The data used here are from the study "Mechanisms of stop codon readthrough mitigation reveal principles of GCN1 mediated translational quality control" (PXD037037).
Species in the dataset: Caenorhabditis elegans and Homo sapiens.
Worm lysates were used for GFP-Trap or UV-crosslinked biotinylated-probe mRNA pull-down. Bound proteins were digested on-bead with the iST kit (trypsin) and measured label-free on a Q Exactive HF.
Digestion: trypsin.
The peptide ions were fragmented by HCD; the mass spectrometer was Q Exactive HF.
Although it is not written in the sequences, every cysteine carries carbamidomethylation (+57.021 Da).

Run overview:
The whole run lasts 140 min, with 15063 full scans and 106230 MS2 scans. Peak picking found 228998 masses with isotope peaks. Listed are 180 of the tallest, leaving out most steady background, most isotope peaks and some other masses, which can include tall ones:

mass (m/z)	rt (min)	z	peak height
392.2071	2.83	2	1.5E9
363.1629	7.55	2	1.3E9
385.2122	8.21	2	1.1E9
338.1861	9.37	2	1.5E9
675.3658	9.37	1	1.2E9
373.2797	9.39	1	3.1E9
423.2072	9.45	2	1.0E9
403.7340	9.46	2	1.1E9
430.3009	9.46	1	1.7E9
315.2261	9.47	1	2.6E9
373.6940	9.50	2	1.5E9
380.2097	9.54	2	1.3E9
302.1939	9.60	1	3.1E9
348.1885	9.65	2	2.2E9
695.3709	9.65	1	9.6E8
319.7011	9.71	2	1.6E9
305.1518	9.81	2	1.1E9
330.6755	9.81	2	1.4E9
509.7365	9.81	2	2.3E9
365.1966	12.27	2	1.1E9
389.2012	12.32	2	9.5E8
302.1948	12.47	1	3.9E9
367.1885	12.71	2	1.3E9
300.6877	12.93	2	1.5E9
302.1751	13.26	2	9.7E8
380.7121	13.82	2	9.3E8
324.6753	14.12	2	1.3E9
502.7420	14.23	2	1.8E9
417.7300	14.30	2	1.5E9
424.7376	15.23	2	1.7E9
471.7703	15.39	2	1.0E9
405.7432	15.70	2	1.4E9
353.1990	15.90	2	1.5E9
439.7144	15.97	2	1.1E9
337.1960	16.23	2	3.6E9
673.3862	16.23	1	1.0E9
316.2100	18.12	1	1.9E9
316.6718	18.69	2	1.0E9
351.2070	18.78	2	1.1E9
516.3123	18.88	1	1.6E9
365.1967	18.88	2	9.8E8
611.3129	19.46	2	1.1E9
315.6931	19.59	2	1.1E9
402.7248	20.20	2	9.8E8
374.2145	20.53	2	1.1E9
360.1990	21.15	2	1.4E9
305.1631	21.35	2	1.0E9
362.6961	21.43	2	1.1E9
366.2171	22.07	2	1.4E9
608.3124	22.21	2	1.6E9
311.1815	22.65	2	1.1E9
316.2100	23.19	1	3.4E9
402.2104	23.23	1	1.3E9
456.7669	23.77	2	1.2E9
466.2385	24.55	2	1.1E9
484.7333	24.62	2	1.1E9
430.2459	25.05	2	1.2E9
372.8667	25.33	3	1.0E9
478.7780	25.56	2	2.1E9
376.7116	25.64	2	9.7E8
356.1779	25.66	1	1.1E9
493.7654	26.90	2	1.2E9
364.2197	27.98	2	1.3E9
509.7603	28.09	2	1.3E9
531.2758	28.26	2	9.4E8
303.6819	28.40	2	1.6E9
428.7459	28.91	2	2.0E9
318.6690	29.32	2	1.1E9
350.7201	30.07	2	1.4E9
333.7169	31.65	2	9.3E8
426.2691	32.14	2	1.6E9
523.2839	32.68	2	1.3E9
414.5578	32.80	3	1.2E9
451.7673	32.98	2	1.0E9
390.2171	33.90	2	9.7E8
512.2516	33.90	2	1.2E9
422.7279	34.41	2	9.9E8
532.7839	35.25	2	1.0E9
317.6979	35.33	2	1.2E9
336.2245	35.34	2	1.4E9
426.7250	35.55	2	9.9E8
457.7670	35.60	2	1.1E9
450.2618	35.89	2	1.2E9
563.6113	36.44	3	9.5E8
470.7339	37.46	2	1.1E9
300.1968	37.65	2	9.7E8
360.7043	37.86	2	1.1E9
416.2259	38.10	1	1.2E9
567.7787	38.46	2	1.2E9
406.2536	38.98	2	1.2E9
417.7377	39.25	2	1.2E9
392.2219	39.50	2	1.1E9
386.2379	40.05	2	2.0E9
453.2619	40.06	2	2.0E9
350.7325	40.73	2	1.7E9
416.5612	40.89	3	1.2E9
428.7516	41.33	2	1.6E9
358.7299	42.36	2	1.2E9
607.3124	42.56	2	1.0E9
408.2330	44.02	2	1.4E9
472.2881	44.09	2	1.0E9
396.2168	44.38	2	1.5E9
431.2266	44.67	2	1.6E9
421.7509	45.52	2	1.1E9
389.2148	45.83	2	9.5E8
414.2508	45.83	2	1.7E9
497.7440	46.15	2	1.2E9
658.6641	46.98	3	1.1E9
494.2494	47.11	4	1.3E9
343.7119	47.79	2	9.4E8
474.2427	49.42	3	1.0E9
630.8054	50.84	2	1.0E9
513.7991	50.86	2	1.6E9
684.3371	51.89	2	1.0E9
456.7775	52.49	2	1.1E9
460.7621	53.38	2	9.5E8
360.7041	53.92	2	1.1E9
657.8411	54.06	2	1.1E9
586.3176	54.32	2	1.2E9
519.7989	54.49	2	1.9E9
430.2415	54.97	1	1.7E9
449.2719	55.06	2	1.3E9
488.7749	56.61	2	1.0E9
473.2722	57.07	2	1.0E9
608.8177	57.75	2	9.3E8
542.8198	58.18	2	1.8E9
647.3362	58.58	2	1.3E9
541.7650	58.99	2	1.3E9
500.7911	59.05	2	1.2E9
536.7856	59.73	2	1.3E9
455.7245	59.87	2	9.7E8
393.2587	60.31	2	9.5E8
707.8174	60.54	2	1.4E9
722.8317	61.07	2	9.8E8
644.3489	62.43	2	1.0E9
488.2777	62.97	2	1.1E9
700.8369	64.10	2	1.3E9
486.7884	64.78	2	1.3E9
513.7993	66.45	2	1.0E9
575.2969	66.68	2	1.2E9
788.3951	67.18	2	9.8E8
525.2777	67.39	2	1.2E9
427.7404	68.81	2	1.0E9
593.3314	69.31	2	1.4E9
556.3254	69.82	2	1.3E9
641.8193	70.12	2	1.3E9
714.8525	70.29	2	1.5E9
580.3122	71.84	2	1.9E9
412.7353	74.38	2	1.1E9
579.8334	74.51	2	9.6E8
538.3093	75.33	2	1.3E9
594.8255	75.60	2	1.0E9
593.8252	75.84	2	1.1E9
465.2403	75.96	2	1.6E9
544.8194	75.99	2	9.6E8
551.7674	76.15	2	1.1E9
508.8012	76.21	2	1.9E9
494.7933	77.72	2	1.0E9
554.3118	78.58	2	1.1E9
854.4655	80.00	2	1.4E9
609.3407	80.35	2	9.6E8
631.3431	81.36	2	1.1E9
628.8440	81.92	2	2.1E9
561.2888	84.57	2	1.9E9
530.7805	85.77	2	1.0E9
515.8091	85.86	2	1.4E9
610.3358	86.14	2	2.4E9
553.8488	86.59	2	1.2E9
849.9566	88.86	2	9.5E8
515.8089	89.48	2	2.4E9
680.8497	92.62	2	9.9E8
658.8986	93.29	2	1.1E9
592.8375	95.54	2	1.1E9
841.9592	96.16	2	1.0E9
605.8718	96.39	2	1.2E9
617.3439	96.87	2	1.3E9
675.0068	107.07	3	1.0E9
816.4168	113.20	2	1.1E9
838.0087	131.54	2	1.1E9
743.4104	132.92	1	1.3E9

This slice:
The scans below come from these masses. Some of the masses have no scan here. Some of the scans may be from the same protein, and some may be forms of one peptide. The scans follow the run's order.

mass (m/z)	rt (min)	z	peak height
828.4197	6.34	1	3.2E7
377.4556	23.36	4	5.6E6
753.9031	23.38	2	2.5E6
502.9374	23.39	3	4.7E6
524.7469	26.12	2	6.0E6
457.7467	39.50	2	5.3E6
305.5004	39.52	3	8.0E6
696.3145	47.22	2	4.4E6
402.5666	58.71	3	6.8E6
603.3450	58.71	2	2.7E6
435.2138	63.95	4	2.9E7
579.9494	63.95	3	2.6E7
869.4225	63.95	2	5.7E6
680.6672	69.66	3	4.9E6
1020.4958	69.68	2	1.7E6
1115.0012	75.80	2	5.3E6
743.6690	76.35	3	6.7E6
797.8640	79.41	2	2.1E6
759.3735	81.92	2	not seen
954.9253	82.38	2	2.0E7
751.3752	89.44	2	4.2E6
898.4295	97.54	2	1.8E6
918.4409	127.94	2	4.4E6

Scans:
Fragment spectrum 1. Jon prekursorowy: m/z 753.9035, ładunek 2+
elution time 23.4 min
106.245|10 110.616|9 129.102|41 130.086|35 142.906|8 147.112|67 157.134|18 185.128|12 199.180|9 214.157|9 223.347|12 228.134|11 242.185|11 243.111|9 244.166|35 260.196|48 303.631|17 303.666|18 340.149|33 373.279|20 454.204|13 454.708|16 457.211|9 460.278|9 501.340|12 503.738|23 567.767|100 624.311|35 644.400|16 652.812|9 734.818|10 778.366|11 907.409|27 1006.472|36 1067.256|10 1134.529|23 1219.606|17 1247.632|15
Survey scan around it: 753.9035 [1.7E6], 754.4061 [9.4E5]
Annotated peaks: y1 +K (147.11); y2 +I (260.20); y3 +I (373.28); y4 +Q (501.34); b4 (457.21); b7 +PSH (778.37); b8 +E (907.41); b8^2 (454.20); b9 +V (1006.47); b9^2 (503.74); b10 +Q (1134.53); b10^2 (567.77); b11^2 +I (624.31); y1-18 (129.10); y1-17 (130.09); y2-18 (242.19); internal-VQ (228.13)
Top candidate: NGERPSHEVQIIK
Conf.: 0.99
Runners-up: none close
Protein: RNA helicase aquarius (AQR, O60306, Homo sapiens)

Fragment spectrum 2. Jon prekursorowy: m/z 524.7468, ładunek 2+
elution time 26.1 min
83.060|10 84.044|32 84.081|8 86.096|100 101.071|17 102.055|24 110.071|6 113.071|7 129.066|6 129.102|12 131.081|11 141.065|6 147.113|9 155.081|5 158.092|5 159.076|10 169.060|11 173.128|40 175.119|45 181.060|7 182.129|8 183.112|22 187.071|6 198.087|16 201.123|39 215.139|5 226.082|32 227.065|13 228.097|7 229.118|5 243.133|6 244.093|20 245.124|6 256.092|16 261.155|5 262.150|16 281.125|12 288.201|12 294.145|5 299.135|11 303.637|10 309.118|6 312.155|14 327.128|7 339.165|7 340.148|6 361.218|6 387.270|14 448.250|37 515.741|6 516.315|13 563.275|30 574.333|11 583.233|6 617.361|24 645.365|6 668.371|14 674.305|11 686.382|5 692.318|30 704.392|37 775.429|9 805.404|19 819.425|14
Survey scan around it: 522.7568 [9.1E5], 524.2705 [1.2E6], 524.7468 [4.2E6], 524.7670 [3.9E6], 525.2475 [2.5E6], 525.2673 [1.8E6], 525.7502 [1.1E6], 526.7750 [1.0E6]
Annotated peaks: y1 +R (175.12); y2 +S (262.15); y3 +V (361.22); y4 +S (448.25); y5 +D (563.28); y6 +E (692.32); y7 +I (805.40); b2 +QD (244.09); y1-17 (158.09); y2-17 (245.12); y6-18 (674.31); b2-18 (226.08); b2-17 (227.07); b3-18 (339.17); b3-17 (340.15); b5-18 (583.23); a1 (101.07); p-18^2 (515.74); internal-DI-28 (201.12); internal-IE-28 (215.14); internal-DI (229.12); internal-IE (243.13); E-18 immonium (84.04); L/I immonium (86.10); E immonium (102.06)
Top candidate: QDIEDSVSR
Conf.: 0.99
Runners-up: none close
Protein: RNA helicase aquarius (AQR, O60306, Homo sapiens)
Probably mixed in: EGSASTEVLR [z=2] - b2 (187.07); y2 (288.20); y3 (387.27); y4 (516.32); y5 (617.36); y6 (704.39); y7 (775.43)

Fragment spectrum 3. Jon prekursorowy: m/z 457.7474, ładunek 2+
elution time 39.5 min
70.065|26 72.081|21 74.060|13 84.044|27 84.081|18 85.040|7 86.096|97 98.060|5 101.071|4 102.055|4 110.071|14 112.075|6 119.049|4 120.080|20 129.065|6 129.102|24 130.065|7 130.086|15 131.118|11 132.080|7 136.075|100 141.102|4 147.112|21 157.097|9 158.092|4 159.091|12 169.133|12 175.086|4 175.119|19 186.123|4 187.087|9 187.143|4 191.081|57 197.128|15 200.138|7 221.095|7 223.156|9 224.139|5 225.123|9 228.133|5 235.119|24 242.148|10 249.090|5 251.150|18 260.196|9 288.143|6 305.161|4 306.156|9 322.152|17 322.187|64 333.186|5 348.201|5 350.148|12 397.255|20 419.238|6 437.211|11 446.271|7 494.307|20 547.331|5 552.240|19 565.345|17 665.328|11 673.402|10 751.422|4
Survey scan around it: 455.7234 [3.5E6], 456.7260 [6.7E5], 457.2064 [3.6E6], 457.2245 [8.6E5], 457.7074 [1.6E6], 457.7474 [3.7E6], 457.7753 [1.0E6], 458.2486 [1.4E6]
Annotated peaks: y1 +K (147.11); y2 +I (260.20); y3 +H (397.26); y4 +P (494.31); y5 +A (565.35); y6 +W (751.42); b2 +YW (350.15); y1-18 (129.10); y1-17 (130.09); a2 (322.15); internal-APH (306.16); internal-PHI (348.20); internal-APHI (419.24); P immonium (70.07); K-17 immonium (84.08); L/I immonium (86.10); H immonium (110.07); Y immonium (136.08); W immonium (159.09)
Top candidate: YWAPHIK
Conf.: 0.99
Runners-up: none close
Protein: RNA helicase aquarius (AQR, O60306, Homo sapiens)

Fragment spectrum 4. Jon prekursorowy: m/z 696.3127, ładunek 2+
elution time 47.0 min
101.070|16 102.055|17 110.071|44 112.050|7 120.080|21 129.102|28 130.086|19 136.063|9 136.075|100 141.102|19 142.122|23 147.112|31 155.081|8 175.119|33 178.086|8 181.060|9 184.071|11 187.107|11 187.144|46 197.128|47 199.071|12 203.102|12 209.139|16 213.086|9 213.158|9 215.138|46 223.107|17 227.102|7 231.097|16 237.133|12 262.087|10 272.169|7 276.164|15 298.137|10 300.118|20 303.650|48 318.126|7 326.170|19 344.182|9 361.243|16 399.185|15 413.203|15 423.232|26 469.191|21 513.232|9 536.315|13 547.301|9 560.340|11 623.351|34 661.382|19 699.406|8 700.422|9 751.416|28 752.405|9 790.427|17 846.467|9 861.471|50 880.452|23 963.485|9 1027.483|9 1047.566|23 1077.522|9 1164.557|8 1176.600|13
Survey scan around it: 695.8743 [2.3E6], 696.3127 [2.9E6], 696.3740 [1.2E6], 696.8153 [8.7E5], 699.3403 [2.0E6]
Annotated peaks: y1 +R (175.12); y2 +T (276.16); y3 +F (423.23); y4 +L (536.32); y5 +S (623.35); y6 +Q (751.42); y7 +E (880.45); y8 +M[Oxidation] (1027.48); y8-64 (963.49); y9-64 (1077.52); y10-64 (1164.56); a2 (223.11); Q immonium (101.07); E immonium (102.06); F immonium (120.08); Y immonium (136.08)
Top candidate: YSNM[Oxidation]EQSLFTR
Conf.: 0.99
Runners-up: none close
Protein: RNA helicase aquarius (AQR, O60306, Homo sapiens)

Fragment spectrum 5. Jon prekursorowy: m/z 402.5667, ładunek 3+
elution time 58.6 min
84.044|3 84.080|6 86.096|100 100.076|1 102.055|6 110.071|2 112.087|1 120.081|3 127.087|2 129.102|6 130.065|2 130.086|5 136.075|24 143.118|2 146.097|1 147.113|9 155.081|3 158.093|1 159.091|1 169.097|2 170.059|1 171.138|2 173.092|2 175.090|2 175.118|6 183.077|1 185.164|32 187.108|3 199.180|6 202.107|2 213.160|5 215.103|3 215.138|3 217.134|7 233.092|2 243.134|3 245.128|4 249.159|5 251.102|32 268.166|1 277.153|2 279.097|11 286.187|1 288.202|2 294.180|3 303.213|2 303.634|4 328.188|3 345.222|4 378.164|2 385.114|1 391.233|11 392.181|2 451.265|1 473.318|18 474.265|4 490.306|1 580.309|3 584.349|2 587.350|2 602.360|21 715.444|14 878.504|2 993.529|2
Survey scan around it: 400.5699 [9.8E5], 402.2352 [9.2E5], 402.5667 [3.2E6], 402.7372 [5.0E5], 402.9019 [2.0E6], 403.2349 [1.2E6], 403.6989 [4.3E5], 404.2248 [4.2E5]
Annotated peaks: y1 +K (147.11); y2 +R (303.21); y4 +GI (473.32); y5 +E (602.36); y6 +L (715.44); y7 +Y (878.50); y8 +D (993.53); b2 +LV (213.16); b3 +D (328.19); y1-18 (129.10); y1-17 (130.09); y2-17 (286.19); y5-18 (584.35); a2 (185.16); internal-VD-28 (187.11); internal-VD (215.10); internal-LE-28 (215.14); internal-LE (243.13); internal-YL-28 (249.16); internal-DY-28 (251.10); internal-YL (277.15); internal-DY (279.10); internal-VDY (378.16); internal-DYL (392.18); E-18 immonium (84.04); K-17 immonium (84.08); L/I immonium (86.10); E immonium (102.06); R-17 immonium (112.09); Y immonium (136.08)
Top candidate: LVDYLEGIRK
Conf.: 0.99
Runners-up: none close
Protein: Cytochrome c oxidase assembly factor 7 (COA7, Q96BR5, Homo sapiens)

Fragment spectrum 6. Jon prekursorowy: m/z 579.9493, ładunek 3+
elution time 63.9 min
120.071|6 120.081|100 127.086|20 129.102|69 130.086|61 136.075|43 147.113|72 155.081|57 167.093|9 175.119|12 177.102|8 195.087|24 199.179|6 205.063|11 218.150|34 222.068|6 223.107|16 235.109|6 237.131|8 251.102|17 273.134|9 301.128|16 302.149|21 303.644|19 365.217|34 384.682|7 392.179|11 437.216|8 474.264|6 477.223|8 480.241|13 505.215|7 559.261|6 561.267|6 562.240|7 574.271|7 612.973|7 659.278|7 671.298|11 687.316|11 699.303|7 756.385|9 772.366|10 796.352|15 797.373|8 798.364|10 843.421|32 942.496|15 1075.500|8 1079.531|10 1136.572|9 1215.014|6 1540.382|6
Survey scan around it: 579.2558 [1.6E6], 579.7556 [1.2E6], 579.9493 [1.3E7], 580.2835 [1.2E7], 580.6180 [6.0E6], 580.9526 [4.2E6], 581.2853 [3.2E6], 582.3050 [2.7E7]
Annotated peaks: y1 +K (147.11); y2 +A (218.15); y3 +F (365.22); y4 +D (480.24); y6 +YL (756.39); y7 +S (843.42); y8 +V (942.50); y10 +GH (1136.57); b2 +PG (155.08); b3 +F (302.15); b7 (796.35); b12^2 (687.32); y1-18 (129.10); y1-17 (130.09); a2 (127.09); p-17^3 (574.27); internal-HG-28 (167.09); internal-HG (195.09); internal-SY-28 (223.11); internal-SY (251.10); internal-YH-28 (273.13); internal-YH (301.13); internal-YLD (392.18); internal-GFYH (505.22); F immonium (120.08); Y immonium (136.08)
Top candidate: PGFYHGHVSYLDFAK
Conf.: 0.99
Runners-up: none close
Protein: Heparan sulfate 2-O-sulfotransferase 1 (HS2ST1, Q7LGA3, Homo sapiens)

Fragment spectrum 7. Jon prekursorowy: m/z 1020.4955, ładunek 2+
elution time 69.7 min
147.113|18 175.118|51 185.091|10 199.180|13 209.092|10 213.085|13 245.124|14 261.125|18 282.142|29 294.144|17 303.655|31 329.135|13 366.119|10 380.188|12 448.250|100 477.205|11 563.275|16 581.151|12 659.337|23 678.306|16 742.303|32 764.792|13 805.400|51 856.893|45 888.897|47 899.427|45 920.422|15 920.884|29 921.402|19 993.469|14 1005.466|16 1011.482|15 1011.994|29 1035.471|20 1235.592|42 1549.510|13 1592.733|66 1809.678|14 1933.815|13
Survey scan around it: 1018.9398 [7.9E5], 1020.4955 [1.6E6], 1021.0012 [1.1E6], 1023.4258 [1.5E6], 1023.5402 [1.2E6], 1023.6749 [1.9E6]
Against scan 2, the neutral mass is about 991.50 Da heavier. Shared peaks include scan 2's y1, y4, y5 and y7. Moved by the same mass: that scan's b2 to 1235.59 (b10 here).
Annotated peaks: y1 +R (175.12); y4 +SVS (448.25); y5 +D (563.28); y7 +IE (805.40); y8 +D (920.42); y11^2 +IRQ (659.34); y15^2 (899.43); b10 (1235.59); b13 +IED (1592.73); y2-17 (245.12); p-18^2 (1011.48)
Top candidate: LESTYEIRQDIEDSVSR
Conf.: 0.90
Runners-up: none close
Protein: RNA helicase aquarius (AQR, O60306, Homo sapiens)

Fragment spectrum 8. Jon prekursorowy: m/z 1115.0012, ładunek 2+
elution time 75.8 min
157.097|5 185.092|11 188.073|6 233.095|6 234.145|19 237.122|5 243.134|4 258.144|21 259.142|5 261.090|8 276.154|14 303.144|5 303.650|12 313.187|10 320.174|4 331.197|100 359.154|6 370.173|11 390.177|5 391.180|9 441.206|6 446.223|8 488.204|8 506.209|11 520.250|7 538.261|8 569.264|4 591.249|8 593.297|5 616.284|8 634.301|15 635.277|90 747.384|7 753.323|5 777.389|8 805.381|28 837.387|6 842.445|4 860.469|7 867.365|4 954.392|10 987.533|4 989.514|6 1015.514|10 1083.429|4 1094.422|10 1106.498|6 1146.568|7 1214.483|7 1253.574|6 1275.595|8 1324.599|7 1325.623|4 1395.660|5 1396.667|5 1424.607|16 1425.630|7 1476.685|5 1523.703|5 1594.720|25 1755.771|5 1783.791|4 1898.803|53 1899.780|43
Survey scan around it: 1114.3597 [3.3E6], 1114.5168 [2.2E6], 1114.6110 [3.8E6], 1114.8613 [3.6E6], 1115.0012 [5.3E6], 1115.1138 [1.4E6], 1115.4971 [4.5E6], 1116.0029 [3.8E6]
Annotated peaks: y2 +SK (234.15); y3 +P (331.20); y4 +D (446.22); y5 +F (593.30); y6 +C (753.32); y7 +N (867.37); y8 +S (954.39); y9 +E (1083.43); y10 +M (1214.48); y12 +PI (1424.61); y14 +GL (1594.72); b2 +YR (320.17); b4 +EA (520.25); b5 +N[Deamidated] (635.28); b7 +GL (805.38); b9 +PI (1015.51); b10 +M (1146.57); b11 +E (1275.60); b13 +SN (1476.69); b15 +CF (1783.79); b16 +D (1898.80); y3-18 (313.19); b2-17 (303.14); a7 (777.39); a15 (1755.77); p-17^2 (1106.50); internal-PS-28 (157.10); internal-PS (185.09); internal-ME-28 (233.10); internal-ME (261.09)
Top candidate: YREAN[Deamidated]GLPIMESNCFDPSK
Conf.: 0.99
Runners-up: none close
Protein: NADH dehydrogenase [ubiquinone] 1 beta subcomplex subunit 11, mitochondrial (NDUFB11, Q9NX14, Homo sapiens)

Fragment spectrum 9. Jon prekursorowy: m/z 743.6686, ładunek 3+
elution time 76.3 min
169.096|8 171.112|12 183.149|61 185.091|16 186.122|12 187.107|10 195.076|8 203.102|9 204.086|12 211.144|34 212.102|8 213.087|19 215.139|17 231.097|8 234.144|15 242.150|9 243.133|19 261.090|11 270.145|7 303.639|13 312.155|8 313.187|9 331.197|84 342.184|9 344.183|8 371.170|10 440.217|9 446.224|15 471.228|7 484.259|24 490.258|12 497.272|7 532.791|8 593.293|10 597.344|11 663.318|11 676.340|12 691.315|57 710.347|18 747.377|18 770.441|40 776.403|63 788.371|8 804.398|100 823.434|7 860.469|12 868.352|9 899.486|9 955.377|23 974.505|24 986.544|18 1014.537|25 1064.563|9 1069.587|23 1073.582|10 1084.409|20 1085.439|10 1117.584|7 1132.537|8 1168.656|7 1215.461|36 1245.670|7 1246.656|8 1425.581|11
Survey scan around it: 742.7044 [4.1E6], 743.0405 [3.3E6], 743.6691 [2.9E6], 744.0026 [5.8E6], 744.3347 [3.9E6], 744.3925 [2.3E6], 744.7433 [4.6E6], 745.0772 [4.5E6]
The same neutral mass as scan 8, at another charge. A modification may sit on another residue here, which would move the fragments between the two sites. Recurring here: scan 8's y2, y3, y4 and y5.
Annotated peaks: y2 +SK (234.14); y3 +P (331.20); y4 +D (446.22); y5 +F (593.29); y7 +N[Deamidated]C (868.35); y8 +S (955.38); y9 +E (1084.41); y10 +M (1215.46); y12 +PI (1425.58); b6 (691.32); b7 +L (804.40); b9 +PI (1014.54); y3-18 (313.19); a6 (663.32); a7 (776.40); a9 (986.54); internal-PIM (342.18); internal-REAN (471.23)
Top candidate: YREANGLPIMESN[Deamidated]CFDPSK
Conf.: 0.99
Runners-up: none close
Protein: NADH dehydrogenase [ubiquinone] 1 beta subcomplex subunit 11, mitochondrial (NDUFB11, Q9NX14, Homo sapiens)

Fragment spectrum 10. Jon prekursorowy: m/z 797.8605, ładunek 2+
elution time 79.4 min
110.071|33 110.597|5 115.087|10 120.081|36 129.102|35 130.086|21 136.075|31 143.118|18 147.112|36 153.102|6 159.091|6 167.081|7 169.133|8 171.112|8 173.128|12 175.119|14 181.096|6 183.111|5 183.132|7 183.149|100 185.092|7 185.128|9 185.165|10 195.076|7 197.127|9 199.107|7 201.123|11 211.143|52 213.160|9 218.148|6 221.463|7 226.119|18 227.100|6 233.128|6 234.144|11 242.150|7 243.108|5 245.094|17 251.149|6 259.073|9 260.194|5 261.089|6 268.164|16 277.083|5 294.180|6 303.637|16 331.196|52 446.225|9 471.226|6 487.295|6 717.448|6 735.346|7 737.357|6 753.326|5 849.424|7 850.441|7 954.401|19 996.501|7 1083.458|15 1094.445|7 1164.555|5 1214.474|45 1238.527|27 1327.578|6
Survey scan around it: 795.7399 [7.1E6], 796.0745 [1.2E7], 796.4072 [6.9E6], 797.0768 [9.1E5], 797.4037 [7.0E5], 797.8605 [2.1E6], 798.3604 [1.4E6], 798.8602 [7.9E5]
Compared with scan 9, the neutral mass is about 634.28 Da lighter. Shared peaks include scan 9's y2, y3 and y4.
Annotated peaks: y1 +K (147.11); y2 +S (234.14); y3 +P (331.20); y4 +D (446.23); y6 +CF (753.33); y8 +SN (954.40); y9 +E (1083.46); y10 +M (1214.47); y11 +I (1327.58); b2 +GL (171.11); b3 +P (268.16); y1-18 (129.10); y1-17 (130.09); b2-18 (153.10); a2 (143.12); internal-PIME (471.23); F immonium (120.08)
Top candidate: GLPIMESNCFDPSK
Conf.: 0.99
Runners-up: none close
Protein: NADH dehydrogenase [ubiquinone] 1 beta subcomplex subunit 11, mitochondrial (NDUFB11, Q9NX14, Homo sapiens)

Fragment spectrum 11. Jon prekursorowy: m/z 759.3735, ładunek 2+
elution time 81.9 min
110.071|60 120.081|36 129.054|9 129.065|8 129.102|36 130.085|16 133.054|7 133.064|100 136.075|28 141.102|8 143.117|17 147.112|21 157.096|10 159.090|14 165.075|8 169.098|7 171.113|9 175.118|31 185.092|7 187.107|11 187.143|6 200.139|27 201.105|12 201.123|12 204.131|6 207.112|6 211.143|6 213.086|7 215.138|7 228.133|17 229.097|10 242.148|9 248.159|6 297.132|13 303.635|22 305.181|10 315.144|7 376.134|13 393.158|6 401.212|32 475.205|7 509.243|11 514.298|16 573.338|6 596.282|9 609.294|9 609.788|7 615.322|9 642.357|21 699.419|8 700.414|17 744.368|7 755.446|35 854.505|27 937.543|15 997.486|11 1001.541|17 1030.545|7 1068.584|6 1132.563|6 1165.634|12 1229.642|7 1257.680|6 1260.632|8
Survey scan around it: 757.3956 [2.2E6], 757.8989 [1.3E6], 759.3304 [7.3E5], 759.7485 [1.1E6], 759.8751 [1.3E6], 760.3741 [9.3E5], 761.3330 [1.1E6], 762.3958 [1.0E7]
Annotated peaks: y1 +R (175.12); y3 +PE (401.21); y4 +L (514.30); y5 +Q (642.36); y6 +L (755.45); y7 +V (854.51); y8 +M[Oxidation] (1001.54); y10 +PM (1229.64); y10^2 (615.32); y8-64 (937.54); y9-64 (1068.58); y10-64 (1165.63); internal-PMM[Oxidation] (376.13); internal-PMM[Oxidation]V (475.21)
Top candidate: SSNPMM[Oxidation]VLQLPER
Conf.: 0.98
Runners-up: none close
Protein: mRNA export factor RAE1 (RAE1, P78406, Homo sapiens)

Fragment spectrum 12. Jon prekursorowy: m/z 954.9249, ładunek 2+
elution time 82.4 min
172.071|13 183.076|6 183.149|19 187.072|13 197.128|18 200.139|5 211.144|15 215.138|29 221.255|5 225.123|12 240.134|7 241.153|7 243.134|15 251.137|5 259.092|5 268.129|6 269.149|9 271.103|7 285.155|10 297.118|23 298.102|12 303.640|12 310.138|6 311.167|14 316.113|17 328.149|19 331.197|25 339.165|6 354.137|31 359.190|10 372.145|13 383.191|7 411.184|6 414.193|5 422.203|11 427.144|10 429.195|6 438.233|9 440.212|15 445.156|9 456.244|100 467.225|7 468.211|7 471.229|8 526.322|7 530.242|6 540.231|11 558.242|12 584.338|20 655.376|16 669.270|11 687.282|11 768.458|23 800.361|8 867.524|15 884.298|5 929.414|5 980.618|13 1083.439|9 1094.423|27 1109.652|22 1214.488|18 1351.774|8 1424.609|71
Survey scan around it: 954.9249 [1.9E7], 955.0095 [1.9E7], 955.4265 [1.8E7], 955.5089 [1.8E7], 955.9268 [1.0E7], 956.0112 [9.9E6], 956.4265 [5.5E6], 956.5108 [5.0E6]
Against scan 10, the neutral mass is about 314.13 Da heavier. The peaks in common include scan 10's y3, y9 and y10.
Annotated peaks: y3 +PSK (331.20); y9 (1083.44); y10 +M (1214.49); y12 +PI (1424.61); b4 (372.15); y4-17 (429.20); b2-18 (183.08); b3-18 (297.12); b3-17 (298.10); b4-18 (354.14); b5-18 (467.23); b5-17 (468.21); internal-NGL (285.16); internal-PIME (471.23)
Top candidate: EANGLPIMESNCFDPSK
Conf.: 0.90
Runners-up: none close
Protein: NADH dehydrogenase [ubiquinone] 1 beta subcomplex subunit 11, mitochondrial (NDUFB11, Q9NX14, Homo sapiens)
Probably mixed in: EIEGEEIEIVLAKPPDK [z=2] - b2 (243.13); y3 (359.19); y4 (456.24); b5 (558.24); y5 (584.34); y6 (655.38); b6 (687.28); y7 (768.46); b7 (800.36); y8 (867.52); b8 (929.41); y9 (980.62); y10 (1109.65); y12 (1351.77)

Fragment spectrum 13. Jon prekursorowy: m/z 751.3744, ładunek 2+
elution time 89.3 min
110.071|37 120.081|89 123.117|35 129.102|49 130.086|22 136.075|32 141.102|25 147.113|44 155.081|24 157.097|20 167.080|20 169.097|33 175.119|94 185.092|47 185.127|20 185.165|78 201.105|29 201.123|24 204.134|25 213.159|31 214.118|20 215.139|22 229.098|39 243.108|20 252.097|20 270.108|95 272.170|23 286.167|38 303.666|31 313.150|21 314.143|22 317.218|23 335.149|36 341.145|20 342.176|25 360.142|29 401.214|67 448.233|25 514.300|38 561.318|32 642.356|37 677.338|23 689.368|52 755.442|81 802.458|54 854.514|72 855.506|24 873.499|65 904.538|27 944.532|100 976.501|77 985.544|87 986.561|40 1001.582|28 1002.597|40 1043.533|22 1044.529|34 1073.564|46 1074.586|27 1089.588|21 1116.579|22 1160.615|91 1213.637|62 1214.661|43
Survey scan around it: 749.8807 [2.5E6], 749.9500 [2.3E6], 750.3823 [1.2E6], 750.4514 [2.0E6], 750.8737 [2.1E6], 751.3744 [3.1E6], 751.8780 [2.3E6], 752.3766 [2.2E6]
Compared with scan 11, this peptide measures about 16.00 Da lighter. The peaks in common include scan 11's y1, y3, y4, y5, y6 and y7. Shifted by that mass: that scan's y8 to 985.54, y10 to 1213.64.
Annotated peaks: y1 +R (175.12); y3 +PE (401.21); y4 +L (514.30); y5 +Q (642.36); y6 +L (755.44); y7 +V (854.51); y8 +M (985.54); y9 +M (1116.58); y10 +P (1213.64); internal-PMM (360.14)
Top candidate: SSNPMMVLQLPER
Conf.: 0.99
Runners-up: none close
Protein: mRNA export factor RAE1 (RAE1, P78406, Homo sapiens)
Probably mixed in: DGPASEAALQLLCR [z=2] - b3 (270.11); y2 (335.15); b4 (341.15); y3 (448.23); y4 (561.32); y6 (802.46); y7 (873.50); y8 (944.53); y10 (1160.62)

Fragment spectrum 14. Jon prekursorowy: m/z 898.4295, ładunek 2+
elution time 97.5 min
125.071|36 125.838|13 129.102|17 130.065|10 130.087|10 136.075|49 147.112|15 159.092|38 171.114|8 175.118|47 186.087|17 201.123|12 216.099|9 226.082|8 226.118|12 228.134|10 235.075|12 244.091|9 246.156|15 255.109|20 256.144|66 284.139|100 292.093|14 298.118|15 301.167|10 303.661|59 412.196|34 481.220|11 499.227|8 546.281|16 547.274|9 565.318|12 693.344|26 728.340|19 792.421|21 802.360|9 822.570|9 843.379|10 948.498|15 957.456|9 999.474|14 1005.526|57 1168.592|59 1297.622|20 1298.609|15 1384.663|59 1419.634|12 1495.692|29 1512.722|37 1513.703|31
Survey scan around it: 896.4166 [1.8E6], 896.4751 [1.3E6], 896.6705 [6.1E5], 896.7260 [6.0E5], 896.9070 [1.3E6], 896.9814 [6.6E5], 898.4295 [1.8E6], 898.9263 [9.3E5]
Annotated peaks: y1 +R (175.12); y2 +A (246.16); y5 +GGW (546.28); y6 +F (693.34); y7 +V (792.42); y9 +GV (948.50); y10 +G (1005.53); y11 +Y (1168.59); y12 +E (1297.62); y13 +S (1384.66); y14 +Q (1512.72); b2 +PW (284.14); b3 +Q (412.20); b4 +S (499.23); y14-17 (1495.69); b4-18 (481.22); a2 (256.14); internal-QS (216.10); Y immonium (136.08); W immonium (159.09)
Top candidate: PWQSEYGGVVFGGWAR
Conf.: 0.99
Runners-up: none close
Protein: RNA helicase aquarius (AQR, O60306, Homo sapiens)

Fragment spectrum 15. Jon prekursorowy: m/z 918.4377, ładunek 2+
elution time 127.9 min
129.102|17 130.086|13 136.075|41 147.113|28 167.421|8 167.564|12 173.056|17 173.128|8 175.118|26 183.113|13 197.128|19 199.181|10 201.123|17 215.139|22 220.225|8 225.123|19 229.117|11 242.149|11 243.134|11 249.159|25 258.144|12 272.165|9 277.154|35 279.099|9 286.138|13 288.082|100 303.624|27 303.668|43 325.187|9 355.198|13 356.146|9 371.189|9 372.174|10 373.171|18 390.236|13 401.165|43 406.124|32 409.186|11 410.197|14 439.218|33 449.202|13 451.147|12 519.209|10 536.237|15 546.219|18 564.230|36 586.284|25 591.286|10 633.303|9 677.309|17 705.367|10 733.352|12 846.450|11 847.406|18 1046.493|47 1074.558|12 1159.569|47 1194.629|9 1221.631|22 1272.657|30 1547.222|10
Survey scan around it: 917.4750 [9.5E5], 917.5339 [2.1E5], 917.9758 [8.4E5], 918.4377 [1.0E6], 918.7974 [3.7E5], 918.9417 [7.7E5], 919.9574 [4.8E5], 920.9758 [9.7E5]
Annotated peaks: y1 +K (147.11); y3 +YE (439.22); y4 +F (586.28); y5 +F (733.35); y6 +N (847.41); y8 +AQ (1046.49); y9 +L (1159.57); y10 +I (1272.66); b2 +DG (173.06); b3 +D (288.08); b4 +L (401.17); b5 +Y (564.23); b6 +I (677.31); y1-18 (129.10); y1-17 (130.09); y2-18 (258.14); b5-18 (546.22); a4 (373.17); a5 (536.24); internal-DL-28 (201.12); internal-DL (229.12); internal-LY-28 (249.16); internal-LY (277.15); internal-GDL (286.14); internal-LYI (390.24); internal-NFF (409.19); internal-GDLY (449.20); Y immonium (136.08)
Top candidate: DGDLYILAQNFFYEK
Conf.: 0.90
Runners-up: none close
Protein: Heparan sulfate 2-O-sulfotransferase 1 (HS2ST1, Q7LGA3, Homo sapiens)

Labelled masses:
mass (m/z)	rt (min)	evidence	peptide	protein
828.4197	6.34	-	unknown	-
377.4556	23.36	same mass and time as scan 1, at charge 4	NGERPSHEVQIIK	AQR
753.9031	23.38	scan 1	NGERPSHEVQIIK	AQR
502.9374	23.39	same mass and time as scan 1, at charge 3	NGERPSHEVQIIK	AQR
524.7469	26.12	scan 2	QDIEDSVSR	AQR
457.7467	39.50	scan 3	YWAPHIK	AQR
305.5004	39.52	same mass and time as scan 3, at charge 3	YWAPHIK	AQR
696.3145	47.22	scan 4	YSNM[Oxidation]EQSLFTR	AQR
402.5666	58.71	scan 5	LVDYLEGIRK	COA7
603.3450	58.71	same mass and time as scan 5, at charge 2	LVDYLEGIRK	COA7
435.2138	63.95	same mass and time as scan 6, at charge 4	PGFYHGHVSYLDFAK	HS2ST1
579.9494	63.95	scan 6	PGFYHGHVSYLDFAK	HS2ST1
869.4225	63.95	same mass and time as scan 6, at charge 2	PGFYHGHVSYLDFAK	HS2ST1
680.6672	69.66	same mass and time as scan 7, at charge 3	LESTYEIRQDIEDSVSR	AQR
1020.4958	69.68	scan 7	LESTYEIRQDIEDSVSR	AQR
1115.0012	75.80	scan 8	YREAN[Deamidated]GLPIMESNCFDPSK	NDUFB11
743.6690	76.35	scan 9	YREANGLPIMESN[Deamidated]CFDPSK	NDUFB11
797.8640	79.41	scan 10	GLPIMESNCFDPSK	NDUFB11
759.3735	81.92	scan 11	SSNPMM[Oxidation]VLQLPER	RAE1
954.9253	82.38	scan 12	EANGLPIMESNCFDPSK	NDUFB11
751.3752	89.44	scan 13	SSNPMMVLQLPER	RAE1
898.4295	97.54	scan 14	PWQSEYGGVVFGGWAR	AQR
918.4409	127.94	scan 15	DGDLYILAQNFFYEK	HS2ST1

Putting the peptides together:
- Scans 1, 2, 3, 4, 7 and 14: 6 peptides of RNA helicase aquarius (AQR, O60306, Homo sapiens). These scans cover residues 30-36, 475-491, 494-509, 1112-1122 and 1344-1356 of its 1485 residues.
- Scans 6 and 15: 2 peptides of Heparan sulfate 2-O-sulfotransferase 1 (HS2ST1, Q7LGA3, Homo sapiens). These scans cover residues 136-150 and 336-350 of its 356 residues.
- Scans 8, 9, 10 and 12: 3 peptides of NADH dehydrogenase [ubiquinone] 1 beta subcomplex subunit 11, mitochondrial (NDUFB11, Q9NX14, Homo sapiens). These scans cover residues 128-146 of its 153 residues.